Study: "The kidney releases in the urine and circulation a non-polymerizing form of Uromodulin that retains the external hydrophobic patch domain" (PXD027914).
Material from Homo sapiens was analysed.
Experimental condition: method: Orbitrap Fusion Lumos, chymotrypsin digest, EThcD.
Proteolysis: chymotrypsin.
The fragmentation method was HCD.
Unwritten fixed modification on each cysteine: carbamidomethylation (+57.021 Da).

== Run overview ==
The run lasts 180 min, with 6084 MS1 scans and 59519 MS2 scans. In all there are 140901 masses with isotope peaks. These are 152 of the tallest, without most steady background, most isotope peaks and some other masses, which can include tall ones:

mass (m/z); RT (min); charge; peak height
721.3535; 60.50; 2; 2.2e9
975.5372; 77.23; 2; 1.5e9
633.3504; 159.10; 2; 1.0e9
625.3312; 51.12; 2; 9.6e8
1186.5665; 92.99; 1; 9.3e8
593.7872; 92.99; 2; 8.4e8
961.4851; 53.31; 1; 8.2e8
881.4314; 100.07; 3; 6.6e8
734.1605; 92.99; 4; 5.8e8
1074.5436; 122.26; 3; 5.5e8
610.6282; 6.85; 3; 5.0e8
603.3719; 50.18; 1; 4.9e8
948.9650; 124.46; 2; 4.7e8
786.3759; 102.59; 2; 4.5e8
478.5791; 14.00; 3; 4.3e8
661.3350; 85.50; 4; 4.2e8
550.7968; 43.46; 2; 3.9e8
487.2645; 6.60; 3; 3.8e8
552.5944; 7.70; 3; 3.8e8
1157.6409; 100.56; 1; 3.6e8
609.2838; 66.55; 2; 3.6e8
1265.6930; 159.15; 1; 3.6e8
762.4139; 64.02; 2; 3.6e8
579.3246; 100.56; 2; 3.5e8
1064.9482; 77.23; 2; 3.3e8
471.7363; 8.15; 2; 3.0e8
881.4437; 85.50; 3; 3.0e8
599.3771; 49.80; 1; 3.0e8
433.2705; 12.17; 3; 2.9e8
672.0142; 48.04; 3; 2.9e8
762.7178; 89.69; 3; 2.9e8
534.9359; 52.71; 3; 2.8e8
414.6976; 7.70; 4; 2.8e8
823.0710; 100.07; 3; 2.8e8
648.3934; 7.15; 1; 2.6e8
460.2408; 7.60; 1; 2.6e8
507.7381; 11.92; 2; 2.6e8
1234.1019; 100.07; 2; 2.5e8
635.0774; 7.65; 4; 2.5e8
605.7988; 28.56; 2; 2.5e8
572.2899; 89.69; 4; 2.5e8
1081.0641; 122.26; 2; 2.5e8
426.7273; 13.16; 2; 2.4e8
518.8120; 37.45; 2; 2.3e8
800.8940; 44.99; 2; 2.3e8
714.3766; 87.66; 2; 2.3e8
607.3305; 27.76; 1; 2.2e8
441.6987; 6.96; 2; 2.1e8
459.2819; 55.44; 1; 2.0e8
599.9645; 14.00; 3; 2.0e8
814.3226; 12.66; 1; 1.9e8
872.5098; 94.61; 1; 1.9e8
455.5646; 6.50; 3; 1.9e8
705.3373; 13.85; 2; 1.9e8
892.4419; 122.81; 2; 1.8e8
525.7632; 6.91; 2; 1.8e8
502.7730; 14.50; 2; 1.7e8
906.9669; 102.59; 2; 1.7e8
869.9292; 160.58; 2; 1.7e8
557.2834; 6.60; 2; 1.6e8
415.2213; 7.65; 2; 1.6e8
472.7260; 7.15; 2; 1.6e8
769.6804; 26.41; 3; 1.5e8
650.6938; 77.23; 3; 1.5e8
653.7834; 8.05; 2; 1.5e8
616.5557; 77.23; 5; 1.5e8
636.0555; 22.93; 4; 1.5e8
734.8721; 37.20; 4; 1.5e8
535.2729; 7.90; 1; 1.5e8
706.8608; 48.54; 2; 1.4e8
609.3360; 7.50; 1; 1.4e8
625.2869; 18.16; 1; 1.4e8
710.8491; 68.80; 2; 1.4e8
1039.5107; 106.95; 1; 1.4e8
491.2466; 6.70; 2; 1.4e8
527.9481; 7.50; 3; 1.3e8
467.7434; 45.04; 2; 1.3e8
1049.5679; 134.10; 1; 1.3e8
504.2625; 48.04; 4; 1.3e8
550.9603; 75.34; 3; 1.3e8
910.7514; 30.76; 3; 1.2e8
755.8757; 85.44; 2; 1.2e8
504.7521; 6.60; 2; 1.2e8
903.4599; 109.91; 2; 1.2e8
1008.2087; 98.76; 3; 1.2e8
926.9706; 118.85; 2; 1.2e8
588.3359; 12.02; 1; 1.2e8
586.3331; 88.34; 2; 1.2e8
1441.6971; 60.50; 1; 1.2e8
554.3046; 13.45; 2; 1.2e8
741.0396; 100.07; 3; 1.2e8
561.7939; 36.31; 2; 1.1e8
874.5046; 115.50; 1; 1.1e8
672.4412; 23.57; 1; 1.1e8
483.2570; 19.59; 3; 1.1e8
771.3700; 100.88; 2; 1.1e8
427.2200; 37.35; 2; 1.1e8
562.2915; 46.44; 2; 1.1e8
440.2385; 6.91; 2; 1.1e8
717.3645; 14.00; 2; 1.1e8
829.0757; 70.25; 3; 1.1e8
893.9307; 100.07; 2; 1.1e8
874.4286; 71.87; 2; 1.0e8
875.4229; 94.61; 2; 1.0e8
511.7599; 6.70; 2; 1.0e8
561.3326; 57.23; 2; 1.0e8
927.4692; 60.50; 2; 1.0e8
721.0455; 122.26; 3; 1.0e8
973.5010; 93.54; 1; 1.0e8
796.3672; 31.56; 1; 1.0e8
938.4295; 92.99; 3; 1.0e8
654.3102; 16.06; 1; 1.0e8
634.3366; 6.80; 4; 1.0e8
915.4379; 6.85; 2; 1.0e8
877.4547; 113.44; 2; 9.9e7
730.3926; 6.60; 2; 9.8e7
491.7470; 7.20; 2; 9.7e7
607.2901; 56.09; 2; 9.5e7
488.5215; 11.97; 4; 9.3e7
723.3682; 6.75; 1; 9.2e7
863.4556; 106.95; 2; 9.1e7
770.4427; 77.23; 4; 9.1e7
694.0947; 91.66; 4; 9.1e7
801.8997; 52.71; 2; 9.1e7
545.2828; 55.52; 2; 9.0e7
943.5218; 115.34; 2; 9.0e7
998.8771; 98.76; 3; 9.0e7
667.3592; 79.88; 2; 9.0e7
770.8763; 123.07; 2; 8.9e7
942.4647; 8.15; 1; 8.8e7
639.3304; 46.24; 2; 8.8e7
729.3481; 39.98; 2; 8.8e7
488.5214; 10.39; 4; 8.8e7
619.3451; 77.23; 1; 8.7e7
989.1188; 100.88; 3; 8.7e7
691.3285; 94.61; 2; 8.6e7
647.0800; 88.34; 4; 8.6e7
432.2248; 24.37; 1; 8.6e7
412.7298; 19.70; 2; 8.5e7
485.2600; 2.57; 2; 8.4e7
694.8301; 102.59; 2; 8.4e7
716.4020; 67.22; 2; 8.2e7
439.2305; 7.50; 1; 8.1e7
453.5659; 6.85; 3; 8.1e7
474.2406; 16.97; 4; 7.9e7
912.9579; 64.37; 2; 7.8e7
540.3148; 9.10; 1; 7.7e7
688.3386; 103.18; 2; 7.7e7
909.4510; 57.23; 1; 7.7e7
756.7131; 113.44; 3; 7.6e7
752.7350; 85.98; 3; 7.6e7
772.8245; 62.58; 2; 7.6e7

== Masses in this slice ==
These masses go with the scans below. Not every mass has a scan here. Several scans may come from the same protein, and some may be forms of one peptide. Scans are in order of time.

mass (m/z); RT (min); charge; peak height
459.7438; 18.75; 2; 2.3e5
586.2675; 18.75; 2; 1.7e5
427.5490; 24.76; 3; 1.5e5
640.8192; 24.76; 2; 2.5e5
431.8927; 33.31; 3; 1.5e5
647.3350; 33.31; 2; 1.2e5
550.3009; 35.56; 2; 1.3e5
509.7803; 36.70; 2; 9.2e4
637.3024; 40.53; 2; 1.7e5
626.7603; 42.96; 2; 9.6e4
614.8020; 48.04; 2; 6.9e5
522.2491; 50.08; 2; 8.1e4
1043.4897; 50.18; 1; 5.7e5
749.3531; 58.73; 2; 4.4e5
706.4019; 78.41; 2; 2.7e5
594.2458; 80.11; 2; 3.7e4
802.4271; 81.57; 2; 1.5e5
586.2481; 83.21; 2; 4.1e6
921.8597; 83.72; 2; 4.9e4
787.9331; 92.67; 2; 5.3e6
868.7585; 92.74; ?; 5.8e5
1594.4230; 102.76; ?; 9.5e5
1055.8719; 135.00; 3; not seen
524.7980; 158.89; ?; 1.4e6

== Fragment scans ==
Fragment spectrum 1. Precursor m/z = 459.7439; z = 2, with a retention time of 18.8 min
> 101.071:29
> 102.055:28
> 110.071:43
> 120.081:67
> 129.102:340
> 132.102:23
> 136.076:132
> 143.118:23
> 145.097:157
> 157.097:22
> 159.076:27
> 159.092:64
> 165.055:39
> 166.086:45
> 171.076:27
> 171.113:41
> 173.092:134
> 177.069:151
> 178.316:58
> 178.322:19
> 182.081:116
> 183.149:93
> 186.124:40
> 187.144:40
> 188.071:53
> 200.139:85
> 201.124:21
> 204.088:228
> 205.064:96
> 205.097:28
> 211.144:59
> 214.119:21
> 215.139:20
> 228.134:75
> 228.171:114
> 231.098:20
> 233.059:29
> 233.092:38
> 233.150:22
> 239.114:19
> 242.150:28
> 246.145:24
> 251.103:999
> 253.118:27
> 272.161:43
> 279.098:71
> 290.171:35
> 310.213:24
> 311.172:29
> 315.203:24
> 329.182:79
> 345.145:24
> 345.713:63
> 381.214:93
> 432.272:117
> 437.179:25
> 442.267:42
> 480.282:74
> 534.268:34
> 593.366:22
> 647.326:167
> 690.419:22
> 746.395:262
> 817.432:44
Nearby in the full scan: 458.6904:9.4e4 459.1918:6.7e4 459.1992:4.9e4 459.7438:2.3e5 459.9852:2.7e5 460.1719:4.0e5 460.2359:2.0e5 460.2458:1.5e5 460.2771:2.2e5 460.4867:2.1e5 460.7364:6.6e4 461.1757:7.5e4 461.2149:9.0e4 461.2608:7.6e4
Candidate peptides:
- TAVGRTAGW [99%]
Fragment matches:
  145.10 a2
  159.09 immonium W
  173.09 b2
  205.10 y1
  272.16 b3
  311.17 b4-H2O
  329.18 b4
  647.33 y6
  746.40 y7
  817.43 y8

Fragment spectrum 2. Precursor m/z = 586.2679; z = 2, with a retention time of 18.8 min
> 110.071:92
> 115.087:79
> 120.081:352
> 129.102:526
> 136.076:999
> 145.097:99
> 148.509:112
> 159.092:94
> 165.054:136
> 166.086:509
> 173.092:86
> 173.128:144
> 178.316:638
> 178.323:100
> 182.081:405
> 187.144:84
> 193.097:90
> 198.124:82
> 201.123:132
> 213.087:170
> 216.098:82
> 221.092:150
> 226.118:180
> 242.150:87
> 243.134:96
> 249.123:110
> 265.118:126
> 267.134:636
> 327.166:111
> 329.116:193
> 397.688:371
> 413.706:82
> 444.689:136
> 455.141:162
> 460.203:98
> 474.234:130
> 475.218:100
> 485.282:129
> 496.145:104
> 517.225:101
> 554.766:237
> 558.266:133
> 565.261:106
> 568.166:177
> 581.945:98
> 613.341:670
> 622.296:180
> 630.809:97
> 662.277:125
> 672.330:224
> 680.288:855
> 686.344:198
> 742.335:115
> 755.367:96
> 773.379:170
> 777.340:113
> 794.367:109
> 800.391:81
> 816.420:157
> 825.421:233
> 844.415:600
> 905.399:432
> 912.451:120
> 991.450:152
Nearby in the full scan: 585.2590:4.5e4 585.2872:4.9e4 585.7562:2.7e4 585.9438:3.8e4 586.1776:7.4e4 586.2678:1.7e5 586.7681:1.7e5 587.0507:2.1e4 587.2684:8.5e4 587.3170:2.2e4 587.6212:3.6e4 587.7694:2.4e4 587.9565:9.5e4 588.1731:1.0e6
Candidate peptides:
- YGSKEDPQTF [99%]
Fragment matches:
  120.08 immonium F
  136.08 immonium Y
  166.09 y1
  193.10 a2
  221.09 b2
  249.12 y2-H2O
  267.13 y2
  327.17 int PQT
  444.69 b8-NH3^2+
  460.20 int SKED
  474.23 y4-H2O
  475.22 y4-NH3
  565.26 b5
  662.28 b6-H2O
  680.29 b6
  777.34 b7
  905.40 b8

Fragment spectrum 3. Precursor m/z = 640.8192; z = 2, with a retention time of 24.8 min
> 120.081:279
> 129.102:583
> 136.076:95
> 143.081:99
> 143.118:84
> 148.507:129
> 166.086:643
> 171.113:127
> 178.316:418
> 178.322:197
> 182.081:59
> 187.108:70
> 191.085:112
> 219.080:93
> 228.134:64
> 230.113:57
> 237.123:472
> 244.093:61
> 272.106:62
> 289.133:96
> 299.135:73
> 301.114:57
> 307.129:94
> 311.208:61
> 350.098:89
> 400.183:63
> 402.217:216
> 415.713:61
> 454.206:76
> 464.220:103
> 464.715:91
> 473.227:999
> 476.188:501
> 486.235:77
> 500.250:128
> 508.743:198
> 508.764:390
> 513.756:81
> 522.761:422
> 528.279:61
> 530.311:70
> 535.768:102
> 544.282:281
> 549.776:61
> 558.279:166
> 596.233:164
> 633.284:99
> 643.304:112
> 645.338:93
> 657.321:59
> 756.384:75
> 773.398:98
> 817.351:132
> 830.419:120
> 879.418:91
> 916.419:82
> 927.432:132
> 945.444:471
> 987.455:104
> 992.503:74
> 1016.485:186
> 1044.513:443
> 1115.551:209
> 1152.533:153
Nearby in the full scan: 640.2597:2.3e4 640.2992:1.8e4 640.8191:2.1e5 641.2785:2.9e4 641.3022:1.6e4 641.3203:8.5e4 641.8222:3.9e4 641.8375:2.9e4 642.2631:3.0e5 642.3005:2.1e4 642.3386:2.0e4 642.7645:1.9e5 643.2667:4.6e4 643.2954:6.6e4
Candidate peptides:
- KCLKDGAGDVAF [99%]
Fragment matches:
  120.08 immonium F
  143.12 int VA-CO
  166.09 y1
  171.11 int VA
  237.12 y2
  244.09 int DGA
  272.11 b2-NH3
  289.13 b2
  301.11 int DGAG
  402.22 b3
  415.71 b8^2+
  464.22 b9-H2O^2+
  464.72 b9-NH3^2+
  473.23 b9^2+
  513.76 b10-H2O^2+
  522.76 b10^2+
  530.31 b4
  558.28 b11^2+
  645.34 b5
  773.40 b7
  830.42 b8
  879.42 y9
  927.43 b9-H2O
  945.44 b9
  992.50 y10
  1044.51 b10
  1115.55 b11
  1152.53 y11

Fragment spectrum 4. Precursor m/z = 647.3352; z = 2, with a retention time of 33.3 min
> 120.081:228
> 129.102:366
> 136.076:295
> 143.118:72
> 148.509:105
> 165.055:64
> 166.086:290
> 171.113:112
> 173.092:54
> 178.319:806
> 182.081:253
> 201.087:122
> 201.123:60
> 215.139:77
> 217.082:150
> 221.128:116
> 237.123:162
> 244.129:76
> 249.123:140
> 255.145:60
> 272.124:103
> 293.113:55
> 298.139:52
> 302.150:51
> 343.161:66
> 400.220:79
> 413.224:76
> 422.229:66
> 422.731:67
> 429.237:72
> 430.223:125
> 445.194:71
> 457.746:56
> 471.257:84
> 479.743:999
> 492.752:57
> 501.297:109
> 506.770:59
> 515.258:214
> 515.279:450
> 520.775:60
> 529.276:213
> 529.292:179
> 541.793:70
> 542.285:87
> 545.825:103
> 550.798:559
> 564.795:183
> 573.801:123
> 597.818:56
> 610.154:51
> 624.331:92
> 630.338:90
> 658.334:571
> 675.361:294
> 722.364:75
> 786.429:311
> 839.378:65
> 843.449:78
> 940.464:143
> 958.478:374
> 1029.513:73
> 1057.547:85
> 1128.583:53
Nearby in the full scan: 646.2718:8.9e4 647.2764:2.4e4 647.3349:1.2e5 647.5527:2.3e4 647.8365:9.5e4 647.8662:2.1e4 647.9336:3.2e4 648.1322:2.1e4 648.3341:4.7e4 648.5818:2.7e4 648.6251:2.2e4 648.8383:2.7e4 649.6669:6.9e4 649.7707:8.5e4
Candidate peptides:
- RCLVEKGDVAF [99%]
Fragment matches:
  120.08 immonium F
  166.09 y1
  237.12 y2
  272.12 int GDV
  343.16 int GDVA
  400.22 int KGDV
  413.22 b7-H2O^2+
  422.23 b7^2+
  422.73 b7^2+ M+1
  430.22 b3
  479.74 b8^2+
  501.30 a4
  529.28 b9^2+
  529.29 b4
  564.80 b10^2+
  630.34 a5
  658.33 b5
  786.43 b6
  843.45 b7
  940.46 b8-H2O
  958.48 b8
  1057.55 b9
  1128.58 b10

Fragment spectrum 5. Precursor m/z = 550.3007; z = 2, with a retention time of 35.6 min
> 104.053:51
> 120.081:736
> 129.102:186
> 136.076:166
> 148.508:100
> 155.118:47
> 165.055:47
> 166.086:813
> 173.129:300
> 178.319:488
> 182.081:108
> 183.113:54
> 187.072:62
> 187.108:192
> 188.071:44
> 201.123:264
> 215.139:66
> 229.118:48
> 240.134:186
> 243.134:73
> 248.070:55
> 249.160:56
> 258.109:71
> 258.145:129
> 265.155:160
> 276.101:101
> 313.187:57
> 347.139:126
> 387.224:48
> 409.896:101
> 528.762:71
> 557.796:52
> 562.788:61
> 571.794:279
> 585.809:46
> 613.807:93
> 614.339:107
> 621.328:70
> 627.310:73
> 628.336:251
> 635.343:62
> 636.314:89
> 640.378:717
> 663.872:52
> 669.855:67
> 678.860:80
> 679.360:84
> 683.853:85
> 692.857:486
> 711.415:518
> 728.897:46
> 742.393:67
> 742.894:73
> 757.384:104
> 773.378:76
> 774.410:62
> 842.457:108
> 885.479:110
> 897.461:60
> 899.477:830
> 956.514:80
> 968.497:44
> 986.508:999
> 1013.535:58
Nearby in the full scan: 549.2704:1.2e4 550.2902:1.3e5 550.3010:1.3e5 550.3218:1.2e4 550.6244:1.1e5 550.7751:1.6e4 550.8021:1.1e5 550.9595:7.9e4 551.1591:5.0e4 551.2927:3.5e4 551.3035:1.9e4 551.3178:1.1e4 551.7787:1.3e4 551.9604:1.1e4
Candidate peptides:
- ISGMAPRPSLA [99%]
Fragment matches:
  104.05 immonium M
  173.13 a2
  183.11 b2-H2O
  201.12 b2
  240.13 b3-H2O
  258.15 b3
  276.10 int SGM
  347.14 int SGMA
  387.22 y4
  640.38 y6
  711.42 y7
  842.46 y8
  897.46 b9
  899.48 y9
  968.50 y10-H2O
  986.51 y10

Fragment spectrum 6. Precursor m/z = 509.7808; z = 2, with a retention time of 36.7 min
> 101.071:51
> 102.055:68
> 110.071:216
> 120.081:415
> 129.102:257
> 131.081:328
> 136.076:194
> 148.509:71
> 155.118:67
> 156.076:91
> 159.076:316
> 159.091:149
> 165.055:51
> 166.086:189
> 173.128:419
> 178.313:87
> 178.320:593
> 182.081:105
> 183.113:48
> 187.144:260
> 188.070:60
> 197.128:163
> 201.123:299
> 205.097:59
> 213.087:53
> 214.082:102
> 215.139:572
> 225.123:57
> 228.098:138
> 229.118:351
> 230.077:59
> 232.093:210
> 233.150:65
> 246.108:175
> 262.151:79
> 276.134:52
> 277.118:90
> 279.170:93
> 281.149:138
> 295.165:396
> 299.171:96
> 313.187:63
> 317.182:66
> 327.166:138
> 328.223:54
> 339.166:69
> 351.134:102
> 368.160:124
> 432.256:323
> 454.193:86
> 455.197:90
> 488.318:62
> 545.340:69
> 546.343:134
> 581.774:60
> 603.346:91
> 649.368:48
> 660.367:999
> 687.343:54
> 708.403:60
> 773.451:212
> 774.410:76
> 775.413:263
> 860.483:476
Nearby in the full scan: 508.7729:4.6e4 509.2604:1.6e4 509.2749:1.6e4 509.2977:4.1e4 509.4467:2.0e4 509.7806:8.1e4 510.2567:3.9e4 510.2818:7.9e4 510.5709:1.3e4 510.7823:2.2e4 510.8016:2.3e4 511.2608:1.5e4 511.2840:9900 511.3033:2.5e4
Candidate peptides:
- SASLGERVSL [50%]
- SASLGDRVTI [40%]
More than one sequence is compatible with the scan.
Fragment matches for the leading candidate:
  102.06 immonium E
  131.08 a2
  159.08 b2
  201.12 y2-H2O
  228.10 b3-H2O
  246.11 b3
  603.35 y5
  660.37 y6
  773.45 y7
  860.48 y8

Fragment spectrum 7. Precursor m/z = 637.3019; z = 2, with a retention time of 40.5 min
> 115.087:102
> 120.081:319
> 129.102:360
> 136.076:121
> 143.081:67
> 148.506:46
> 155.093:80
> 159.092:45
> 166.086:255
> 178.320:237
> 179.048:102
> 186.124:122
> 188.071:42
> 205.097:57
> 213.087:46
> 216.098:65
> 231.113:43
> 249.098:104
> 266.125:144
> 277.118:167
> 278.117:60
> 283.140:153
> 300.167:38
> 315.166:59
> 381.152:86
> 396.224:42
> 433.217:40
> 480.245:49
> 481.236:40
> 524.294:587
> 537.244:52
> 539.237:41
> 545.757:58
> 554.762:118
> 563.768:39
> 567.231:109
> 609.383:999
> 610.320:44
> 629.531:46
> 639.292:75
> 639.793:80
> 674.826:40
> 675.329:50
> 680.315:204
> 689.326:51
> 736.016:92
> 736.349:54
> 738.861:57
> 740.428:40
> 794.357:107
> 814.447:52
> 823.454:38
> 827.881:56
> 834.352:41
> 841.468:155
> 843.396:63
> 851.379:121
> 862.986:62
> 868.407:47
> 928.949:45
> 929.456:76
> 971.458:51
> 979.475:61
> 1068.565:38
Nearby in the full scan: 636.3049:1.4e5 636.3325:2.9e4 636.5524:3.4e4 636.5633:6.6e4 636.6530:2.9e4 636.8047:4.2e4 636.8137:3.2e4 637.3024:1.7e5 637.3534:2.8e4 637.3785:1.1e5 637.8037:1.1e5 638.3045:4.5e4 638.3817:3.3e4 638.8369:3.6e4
Candidate peptides:
- HQDWLNGKEF [99%]
Fragment matches:
  120.08 immonium F
  159.09 immonium W
  166.09 y1
  249.10 b2-NH3
  266.13 b2
  277.12 y2-H2O
  300.17 int NGK
  315.17 int GKE
  381.15 b3
  480.25 y4
  481.24 b8-H2O^2+
  539.24 a4
  545.76 b9-H2O^2+
  554.76 b9^2+
  567.23 b4
  680.32 b5
  794.36 b6
  834.35 b7-NH3
  851.38 b7
  979.48 b8

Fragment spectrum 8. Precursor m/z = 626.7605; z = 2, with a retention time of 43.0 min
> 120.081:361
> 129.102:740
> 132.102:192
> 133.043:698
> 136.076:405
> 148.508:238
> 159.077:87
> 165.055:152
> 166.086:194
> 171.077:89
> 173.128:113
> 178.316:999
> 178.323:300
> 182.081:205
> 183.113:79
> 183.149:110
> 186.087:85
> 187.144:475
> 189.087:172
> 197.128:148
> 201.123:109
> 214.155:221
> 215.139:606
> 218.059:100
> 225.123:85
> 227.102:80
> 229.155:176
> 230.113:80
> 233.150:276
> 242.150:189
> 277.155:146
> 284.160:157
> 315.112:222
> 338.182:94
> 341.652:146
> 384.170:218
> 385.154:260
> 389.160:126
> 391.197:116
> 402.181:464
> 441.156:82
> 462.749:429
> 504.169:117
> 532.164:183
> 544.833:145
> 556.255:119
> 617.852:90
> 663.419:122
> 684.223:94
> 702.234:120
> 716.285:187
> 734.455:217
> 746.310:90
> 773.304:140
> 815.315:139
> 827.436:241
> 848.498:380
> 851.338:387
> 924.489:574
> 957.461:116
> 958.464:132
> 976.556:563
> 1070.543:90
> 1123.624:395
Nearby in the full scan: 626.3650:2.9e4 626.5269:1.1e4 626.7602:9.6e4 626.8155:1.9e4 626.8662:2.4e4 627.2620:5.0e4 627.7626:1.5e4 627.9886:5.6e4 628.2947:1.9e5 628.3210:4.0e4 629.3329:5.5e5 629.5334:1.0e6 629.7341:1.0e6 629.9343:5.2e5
Candidate peptides:
- QLCPGCGCSTL [99%]
Fragment matches:
  132.10 y1
  133.04 immonium C(cam)
  214.16 a2
  215.14 y2-H2O
  225.12 b2-NH3
  233.15 y2
  242.15 b2
  315.11 int CPG
  384.17 b3-H2O
  385.15 b3-NH3
  402.18 b3
  532.16 int PGCGC
  556.26 b5
  716.29 b6
  773.30 b7
  851.34 y8

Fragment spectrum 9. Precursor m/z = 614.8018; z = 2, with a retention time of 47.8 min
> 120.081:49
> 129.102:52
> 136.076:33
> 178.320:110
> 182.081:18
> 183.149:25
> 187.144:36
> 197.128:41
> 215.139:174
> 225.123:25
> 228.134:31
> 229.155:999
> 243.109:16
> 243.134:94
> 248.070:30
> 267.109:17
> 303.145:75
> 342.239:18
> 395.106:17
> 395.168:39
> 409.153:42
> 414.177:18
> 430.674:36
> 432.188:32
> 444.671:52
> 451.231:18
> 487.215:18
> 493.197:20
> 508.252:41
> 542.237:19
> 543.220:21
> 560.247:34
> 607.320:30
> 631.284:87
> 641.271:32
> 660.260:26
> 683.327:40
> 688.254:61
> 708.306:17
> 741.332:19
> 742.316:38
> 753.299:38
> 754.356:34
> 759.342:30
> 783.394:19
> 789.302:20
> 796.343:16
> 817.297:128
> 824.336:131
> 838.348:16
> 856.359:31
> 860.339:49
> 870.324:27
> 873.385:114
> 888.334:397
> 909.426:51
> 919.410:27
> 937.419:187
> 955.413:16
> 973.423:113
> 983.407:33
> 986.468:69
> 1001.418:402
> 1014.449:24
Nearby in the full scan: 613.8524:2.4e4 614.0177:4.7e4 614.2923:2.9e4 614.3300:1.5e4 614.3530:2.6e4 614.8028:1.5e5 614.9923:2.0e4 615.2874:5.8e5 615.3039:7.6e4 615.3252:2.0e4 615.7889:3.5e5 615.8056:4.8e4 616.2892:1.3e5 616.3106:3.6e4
Candidate peptides:
- ELLNQAQEHF [99%]
Fragment matches:
  120.08 immonium F
  215.14 a2
  225.12 b2-H2O
  243.13 b2
  303.15 y2
  395.17 int QEH
  414.18 y3-H2O
  432.19 y3
  542.24 y4-H2O
  543.22 y4-NH3
  560.25 y4
  631.28 y5
  741.33 y6-H2O
  742.32 y6-NH3
  759.34 y6
  856.36 y7-NH3
  873.39 y7
  909.43 b8-NH3
  986.47 y8

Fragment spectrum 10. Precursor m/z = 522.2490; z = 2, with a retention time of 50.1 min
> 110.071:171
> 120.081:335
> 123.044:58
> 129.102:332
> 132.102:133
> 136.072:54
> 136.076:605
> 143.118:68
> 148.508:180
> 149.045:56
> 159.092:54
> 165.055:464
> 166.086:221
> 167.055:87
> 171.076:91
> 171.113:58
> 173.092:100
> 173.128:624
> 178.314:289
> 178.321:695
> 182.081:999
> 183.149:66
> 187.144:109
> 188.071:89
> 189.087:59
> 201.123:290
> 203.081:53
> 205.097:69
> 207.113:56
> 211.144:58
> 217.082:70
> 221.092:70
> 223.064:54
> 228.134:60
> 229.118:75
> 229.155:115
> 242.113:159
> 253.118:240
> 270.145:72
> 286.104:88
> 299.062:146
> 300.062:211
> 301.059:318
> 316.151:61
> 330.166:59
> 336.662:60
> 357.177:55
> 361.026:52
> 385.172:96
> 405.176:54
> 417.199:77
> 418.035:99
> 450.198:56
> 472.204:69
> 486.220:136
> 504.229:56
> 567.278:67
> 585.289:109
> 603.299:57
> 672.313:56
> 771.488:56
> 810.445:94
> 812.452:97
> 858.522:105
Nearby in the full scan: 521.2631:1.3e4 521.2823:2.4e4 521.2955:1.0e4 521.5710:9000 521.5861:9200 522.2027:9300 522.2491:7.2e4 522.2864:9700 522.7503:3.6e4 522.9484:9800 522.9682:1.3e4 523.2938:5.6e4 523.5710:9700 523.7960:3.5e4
Candidate peptides:
- SLDTSVSTAY [99%]
Fragment matches:
  136.08 immonium Y
  173.13 a2
  182.08 y1
  201.12 b2
  253.12 y2
  316.15 b3
  330.17 int LDT
  417.20 b4
  486.22 b5-H2O
  504.23 b5
  585.29 b6-H2O
  603.30 b6

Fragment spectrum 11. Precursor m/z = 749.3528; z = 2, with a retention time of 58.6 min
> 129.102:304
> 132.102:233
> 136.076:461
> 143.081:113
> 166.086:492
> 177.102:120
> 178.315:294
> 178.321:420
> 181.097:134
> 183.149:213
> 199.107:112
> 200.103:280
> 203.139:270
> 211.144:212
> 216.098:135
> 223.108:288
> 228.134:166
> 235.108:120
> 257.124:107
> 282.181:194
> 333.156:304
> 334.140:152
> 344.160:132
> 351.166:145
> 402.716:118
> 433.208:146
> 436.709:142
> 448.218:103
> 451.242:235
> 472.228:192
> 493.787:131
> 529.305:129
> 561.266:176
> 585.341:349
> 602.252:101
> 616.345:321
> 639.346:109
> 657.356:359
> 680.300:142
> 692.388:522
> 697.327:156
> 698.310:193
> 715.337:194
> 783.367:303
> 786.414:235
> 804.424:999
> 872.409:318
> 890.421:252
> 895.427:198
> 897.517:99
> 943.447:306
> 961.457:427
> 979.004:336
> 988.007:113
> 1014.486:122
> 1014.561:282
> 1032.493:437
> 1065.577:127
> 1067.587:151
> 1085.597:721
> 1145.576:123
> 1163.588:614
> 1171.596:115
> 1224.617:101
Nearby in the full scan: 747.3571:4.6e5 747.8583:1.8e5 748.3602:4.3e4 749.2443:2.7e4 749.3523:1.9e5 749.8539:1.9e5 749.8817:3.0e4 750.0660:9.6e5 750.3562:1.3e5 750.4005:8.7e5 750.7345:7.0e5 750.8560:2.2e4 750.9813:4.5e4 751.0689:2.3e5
Candidate peptides:
- INTNTGNPTYAQGF [90%]
Fragment matches:
  136.08 immonium Y
  166.09 y1
  223.11 y2
  228.13 b2
  333.16 y3-H2O
  334.14 y3-NH3
  351.17 y3
  697.33 b7-H2O
  698.31 b7-NH3
  715.34 b7
  783.37 y7
  895.43 b9-H2O

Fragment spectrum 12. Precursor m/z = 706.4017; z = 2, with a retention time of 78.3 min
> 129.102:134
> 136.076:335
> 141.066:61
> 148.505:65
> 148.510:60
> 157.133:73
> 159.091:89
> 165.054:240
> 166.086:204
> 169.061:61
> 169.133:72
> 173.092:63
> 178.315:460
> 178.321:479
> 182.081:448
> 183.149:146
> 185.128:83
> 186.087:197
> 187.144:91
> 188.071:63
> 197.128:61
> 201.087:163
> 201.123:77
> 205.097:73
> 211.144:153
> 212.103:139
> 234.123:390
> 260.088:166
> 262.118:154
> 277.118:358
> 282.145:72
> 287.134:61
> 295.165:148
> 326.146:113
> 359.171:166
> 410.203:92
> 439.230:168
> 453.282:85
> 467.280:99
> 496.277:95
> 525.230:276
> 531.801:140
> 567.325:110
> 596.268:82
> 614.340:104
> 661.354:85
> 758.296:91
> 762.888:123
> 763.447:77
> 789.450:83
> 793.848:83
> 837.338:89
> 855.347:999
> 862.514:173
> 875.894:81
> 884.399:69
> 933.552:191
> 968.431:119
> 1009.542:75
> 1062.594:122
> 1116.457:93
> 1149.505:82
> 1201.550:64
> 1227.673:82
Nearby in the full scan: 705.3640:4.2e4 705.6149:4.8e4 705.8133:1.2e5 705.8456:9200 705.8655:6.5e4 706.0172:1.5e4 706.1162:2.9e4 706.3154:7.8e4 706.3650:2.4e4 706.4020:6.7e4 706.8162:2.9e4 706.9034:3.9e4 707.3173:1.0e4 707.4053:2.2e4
Candidate peptides:
- LAPNNLKPVVAEF [90%]
Fragment matches:
  157.13 a2
  166.09 y1
  185.13 b2
  277.12 y2-H2O
  614.34 y11^2+
  661.35 y6
  789.45 y7
  1227.67 y11

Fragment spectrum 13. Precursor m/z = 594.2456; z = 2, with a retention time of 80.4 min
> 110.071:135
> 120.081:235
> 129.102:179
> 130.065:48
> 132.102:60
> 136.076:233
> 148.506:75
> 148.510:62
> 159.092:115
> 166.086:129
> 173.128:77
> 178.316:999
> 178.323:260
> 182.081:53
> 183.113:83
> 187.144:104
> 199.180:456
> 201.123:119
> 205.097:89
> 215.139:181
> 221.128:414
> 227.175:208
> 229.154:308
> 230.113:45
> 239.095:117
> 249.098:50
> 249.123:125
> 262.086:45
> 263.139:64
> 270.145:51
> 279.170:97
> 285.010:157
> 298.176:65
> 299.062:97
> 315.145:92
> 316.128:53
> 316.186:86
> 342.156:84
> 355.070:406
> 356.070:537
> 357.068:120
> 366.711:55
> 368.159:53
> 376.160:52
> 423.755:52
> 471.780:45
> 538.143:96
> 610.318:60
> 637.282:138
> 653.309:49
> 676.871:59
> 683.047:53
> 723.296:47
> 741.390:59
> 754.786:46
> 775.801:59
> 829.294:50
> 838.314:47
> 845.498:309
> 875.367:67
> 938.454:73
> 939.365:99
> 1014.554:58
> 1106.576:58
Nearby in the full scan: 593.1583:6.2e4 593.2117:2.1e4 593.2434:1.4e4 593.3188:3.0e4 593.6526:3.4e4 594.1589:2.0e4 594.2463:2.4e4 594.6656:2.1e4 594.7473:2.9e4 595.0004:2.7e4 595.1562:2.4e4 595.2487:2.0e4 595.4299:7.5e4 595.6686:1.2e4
Candidate peptides:
- TFTDYAM[Oxidation]HW [99%]
Fragment matches:
  110.07 immonium H
  120.08 immonium F
  136.08 immonium Y
  159.09 immonium W
  205.10 y1
  221.13 a2
  249.12 b2
  342.16 y2
  723.30 y5
  838.31 y6
  875.37 y7-CH4SO
  939.37 y7

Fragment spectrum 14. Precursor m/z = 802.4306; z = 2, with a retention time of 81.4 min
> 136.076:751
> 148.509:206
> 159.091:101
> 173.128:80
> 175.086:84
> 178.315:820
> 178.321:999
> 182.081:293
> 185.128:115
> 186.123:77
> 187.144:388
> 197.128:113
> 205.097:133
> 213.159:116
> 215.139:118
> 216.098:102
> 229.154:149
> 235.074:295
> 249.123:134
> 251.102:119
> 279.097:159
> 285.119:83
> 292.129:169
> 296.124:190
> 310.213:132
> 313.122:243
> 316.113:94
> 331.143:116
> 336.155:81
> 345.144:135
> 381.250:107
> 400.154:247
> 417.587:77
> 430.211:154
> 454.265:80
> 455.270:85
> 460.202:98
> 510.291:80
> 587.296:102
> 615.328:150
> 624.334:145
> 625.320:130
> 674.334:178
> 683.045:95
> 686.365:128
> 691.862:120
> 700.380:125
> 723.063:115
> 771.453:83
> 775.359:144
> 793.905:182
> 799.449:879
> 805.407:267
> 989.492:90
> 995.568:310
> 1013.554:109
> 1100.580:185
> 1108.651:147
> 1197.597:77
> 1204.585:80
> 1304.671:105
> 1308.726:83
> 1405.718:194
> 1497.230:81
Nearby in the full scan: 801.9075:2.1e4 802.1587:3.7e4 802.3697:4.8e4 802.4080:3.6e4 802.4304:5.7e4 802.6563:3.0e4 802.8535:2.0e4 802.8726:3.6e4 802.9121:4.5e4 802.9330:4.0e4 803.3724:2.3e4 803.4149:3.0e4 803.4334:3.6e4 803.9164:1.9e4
Candidate peptides:
- IAGKCGLVPVLAENY [99%]
Fragment matches:
  136.08 immonium Y
  182.08 y1
  185.13 b2
  279.10 y2-NH3
  296.12 y2
  310.21 int LVP
  331.14 int CGL
  381.25 int PVLA
  430.21 int CGLV
  510.29 int PVLAE
  587.30 b6
  624.33 int PVLAEN
  700.38 b7
  771.45 a8
  799.45 b8
  805.41 y7
  995.57 b10
  1108.65 b11
  1308.73 b13

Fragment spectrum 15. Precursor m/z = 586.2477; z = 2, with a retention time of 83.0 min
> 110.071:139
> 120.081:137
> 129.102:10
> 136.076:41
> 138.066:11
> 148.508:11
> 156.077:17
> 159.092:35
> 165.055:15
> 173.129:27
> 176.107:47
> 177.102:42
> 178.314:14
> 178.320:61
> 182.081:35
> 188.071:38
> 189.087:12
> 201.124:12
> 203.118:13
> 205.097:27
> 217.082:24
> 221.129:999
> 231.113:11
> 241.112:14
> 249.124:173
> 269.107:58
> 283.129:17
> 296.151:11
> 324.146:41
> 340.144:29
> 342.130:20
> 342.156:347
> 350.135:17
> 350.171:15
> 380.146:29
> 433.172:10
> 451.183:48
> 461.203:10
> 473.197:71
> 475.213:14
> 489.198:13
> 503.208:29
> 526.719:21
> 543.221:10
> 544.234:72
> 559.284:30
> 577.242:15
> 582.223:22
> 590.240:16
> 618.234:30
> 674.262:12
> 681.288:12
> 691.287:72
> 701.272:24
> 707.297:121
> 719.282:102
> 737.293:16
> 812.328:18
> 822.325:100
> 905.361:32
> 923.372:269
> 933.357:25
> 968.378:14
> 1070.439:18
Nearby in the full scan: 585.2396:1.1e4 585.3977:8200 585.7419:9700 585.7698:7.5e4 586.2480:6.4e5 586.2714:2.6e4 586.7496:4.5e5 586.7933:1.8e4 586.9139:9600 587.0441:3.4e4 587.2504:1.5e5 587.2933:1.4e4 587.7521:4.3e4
Against scan 13, the neutral mass is about 16.00 Da lighter. Shared peaks include scan 13's b2, y1 and y2. Moved by the same mass: scan 13's y5 to 707.30, y6 to 822.33, y7 to 923.37.
Candidate peptides:
- TFTDYAMHW [99%]
Fragment matches:
  110.07 immonium H
  120.08 immonium F
  136.08 immonium Y
  159.09 immonium W
  189.09 int TD-CO
  205.10 y1
  217.08 int TD
  221.13 a2
  231.11 b2-H2O
  241.11 int MH-CO
  249.12 b2
  269.11 int MH
  324.15 y2-H2O
  340.14 int AMH
  342.16 y2
  350.14 int DYA
  350.17 b3
  380.15 int TDY
  451.18 int TDYA
  473.20 y3
  503.21 int YAMH
  526.72 y8-H2O^2+
  544.23 y4
  577.24 precursor-H2O^2+
  681.29 b6-H2O
  707.30 y5
  812.33 b7-H2O
  822.33 y6
  905.36 y7-H2O
  923.37 y7
  1070.44 y8

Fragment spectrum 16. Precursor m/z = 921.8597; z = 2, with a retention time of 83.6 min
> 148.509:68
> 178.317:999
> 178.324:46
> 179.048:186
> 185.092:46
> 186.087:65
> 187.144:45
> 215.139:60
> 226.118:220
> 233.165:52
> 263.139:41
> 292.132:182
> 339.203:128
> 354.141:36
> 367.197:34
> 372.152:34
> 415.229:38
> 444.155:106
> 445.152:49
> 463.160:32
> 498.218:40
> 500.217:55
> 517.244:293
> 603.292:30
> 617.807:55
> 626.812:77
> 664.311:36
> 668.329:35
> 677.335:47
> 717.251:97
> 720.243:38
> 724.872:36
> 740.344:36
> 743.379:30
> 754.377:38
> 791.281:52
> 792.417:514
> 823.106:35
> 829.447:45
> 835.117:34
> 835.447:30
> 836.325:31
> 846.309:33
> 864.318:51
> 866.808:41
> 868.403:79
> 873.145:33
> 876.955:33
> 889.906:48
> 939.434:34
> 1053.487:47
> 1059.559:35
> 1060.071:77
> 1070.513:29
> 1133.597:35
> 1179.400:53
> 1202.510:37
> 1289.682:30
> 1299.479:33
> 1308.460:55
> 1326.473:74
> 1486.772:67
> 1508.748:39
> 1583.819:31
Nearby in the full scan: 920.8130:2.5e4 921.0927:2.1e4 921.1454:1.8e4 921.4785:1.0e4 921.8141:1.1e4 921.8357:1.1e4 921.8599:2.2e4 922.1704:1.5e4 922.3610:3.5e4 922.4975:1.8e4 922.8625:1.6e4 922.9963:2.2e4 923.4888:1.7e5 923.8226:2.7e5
Candidate peptides:
- SGSCAPCADGTDFPQLC [90%]
Fragment matches:
  179.05 y1
  292.13 y2
  339.20 int PQL
  444.16 int PCAD
  445.15 b5-H2O
  463.16 b5
  500.22 y4-NH3
  517.24 y4
  664.31 y5
  720.24 b7
  791.28 b8
  1179.40 b12
  1308.46 b13-H2O
  1326.47 b13

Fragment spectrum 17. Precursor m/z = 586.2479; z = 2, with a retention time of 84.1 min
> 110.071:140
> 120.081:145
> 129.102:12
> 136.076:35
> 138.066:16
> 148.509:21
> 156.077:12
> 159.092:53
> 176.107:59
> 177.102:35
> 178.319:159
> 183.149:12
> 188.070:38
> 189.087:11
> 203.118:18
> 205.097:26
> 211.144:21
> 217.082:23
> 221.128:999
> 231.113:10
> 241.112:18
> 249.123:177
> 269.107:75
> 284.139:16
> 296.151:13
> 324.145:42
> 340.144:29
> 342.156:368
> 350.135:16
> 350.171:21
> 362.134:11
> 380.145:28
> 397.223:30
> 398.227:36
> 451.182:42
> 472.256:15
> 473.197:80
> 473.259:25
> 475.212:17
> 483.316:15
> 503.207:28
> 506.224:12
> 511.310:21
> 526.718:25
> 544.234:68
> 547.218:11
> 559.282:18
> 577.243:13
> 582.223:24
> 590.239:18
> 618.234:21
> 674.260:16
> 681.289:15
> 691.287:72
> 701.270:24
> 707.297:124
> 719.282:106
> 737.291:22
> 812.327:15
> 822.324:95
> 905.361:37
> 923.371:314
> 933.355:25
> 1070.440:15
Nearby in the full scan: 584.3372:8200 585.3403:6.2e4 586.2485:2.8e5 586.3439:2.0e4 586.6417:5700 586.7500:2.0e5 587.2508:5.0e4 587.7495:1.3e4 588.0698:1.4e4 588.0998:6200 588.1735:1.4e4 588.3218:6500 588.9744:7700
Same precursor as scan 15. The peaks in common include scan 15's y1, y2, y3, y4, y5, y6, y7 and y8.
Candidate peptides:
- TFTDYAMHW [99%]
Fragment matches:
  110.07 immonium H
  120.08 immonium F
  136.08 immonium Y
  159.09 immonium W
  189.09 int TD-CO
  205.10 y1
  217.08 int TD
  221.13 a2
  231.11 b2-H2O
  241.11 int MH-CO
  249.12 b2
  269.11 int MH
  324.15 y2-H2O
  340.14 int AMH
  342.16 y2
  350.14 int DYA
  350.17 b3
  362.13 int TDY-H2O
  380.15 int TDY
  451.18 int TDYA
  473.20 y3
  503.21 int YAMH
  526.72 y8-H2O^2+
  544.23 y4
  577.24 precursor-H2O^2+
  681.29 b6-H2O
  707.30 y5
  812.33 b7-H2O
  822.32 y6
  905.36 y7-H2O
  923.37 y7
  1070.44 y8

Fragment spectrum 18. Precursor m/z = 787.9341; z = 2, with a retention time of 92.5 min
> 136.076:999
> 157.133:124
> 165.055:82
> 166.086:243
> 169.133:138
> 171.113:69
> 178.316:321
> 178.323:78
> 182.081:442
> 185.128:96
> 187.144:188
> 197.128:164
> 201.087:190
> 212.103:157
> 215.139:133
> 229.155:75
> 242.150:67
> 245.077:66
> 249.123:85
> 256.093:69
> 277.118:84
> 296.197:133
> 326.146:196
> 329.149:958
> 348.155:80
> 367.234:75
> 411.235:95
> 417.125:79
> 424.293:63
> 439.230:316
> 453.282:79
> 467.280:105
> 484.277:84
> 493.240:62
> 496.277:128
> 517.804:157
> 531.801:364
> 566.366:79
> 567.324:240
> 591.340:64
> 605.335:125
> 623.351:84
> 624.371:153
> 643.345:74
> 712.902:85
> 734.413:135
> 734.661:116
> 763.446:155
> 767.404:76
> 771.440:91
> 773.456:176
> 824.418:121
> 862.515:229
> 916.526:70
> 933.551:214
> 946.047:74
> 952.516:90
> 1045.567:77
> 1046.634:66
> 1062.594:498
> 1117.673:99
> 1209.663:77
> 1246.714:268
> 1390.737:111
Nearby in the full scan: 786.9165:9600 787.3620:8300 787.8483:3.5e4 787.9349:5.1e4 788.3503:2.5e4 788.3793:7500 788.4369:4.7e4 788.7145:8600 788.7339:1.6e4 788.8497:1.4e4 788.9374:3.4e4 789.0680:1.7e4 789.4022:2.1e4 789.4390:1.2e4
Relative to scan 12, the neutral mass is about 163.06 Da heavier. The peaks in common include scan 12's b2. Moved by the same mass: scan 12's y1 to 329.15 (y2 here), y6 to 824.42 (y7 here), y7 to 952.52 (y8 here), y11 to 1390.74 (y12 here).
Candidate peptides:
- LAPNNLKPVVAEFY [99%]
Fragment matches:
  136.08 immonium Y
  157.13 a2
  182.08 y1
  185.13 b2
  296.20 int PVV
  326.15 int PNN
  329.15 y2
  348.16 int AEF
  367.23 int PVVA
  424.29 int KPVV
  439.23 int PNNL
  453.28 int NLKP
  493.24 b5-NH3
  496.28 int PVVAE
  567.32 int PNNLK
  605.34 b6-H2O
  623.35 b6
  643.35 int PVVAEF
  734.41 b7-NH3
  824.42 y7
  952.52 y8
  1046.63 b10
  1117.67 b11
  1246.71 b12
  1390.74 y12

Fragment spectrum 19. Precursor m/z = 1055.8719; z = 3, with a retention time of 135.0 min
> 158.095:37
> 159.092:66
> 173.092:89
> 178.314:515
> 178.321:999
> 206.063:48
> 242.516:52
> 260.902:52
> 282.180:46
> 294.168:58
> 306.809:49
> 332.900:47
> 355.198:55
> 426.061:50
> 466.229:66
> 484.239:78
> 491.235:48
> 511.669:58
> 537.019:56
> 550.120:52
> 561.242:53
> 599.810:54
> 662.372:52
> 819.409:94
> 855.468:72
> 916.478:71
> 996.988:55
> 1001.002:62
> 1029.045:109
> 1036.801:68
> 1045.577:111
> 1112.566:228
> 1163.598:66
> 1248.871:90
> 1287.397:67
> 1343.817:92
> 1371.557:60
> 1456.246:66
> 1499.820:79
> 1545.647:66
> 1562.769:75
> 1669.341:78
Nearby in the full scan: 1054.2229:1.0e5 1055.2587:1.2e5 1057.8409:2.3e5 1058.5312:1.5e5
Candidate peptides: unknown

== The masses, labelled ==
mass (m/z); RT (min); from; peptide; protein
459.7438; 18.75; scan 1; TAVGRTAGW; TF
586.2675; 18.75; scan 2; YGSKEDPQTF; TF
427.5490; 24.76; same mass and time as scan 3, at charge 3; KCLKDGAGDVAF; TF
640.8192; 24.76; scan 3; KCLKDGAGDVAF; TF
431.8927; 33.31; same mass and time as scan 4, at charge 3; RCLVEKGDVAF; TF
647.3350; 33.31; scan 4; RCLVEKGDVAF; TF
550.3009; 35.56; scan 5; ISGMAPRPSLA; VTN
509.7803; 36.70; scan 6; SASLGERVSL (uncertain); -
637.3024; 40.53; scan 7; HQDWLNGKEF; -
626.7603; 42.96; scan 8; QLCPGCGCSTL; TF
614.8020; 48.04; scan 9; ELLNQAQEHF; TF
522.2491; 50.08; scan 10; SLDTSVSTAY; IGHV7-4-1
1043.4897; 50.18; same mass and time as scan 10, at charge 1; SLDTSVSTAY; IGHV7-4-1
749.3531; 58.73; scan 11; INTNTGNPTYAQGF; IGHV7-4-1
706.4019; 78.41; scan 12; LAPNNLKPVVAEF; TF
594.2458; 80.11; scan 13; TFTDYAM[Oxidation]HW; -
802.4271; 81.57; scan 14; IAGKCGLVPVLAENY; TF
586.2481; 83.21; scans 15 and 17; TFTDYAMHW; -
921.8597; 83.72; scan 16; SGSCAPCADGTDFPQLC; TF
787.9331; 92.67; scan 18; LAPNNLKPVVAEFY; TF
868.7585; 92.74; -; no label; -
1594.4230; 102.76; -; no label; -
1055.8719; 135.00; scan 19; no label; -
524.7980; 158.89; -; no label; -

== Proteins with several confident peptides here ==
- Scans 1, 2, 3, 4, 8, 9, 12, 14, 16 and 18: 10 peptides of Serotransferrin (TF, P02787). These scans cover residues 91-113, 174-201, 212-223, 284-293, 417-431, 471-479 and 541-551 of its 698 residues.
- Scans 10 and 11: 2 peptides of Immunoglobulin heavy variable 7-4-1 (IGHV7-4-1, A0A0J9YVY3). These scans cover residues 70-83 and 90-99 of its 117 residues.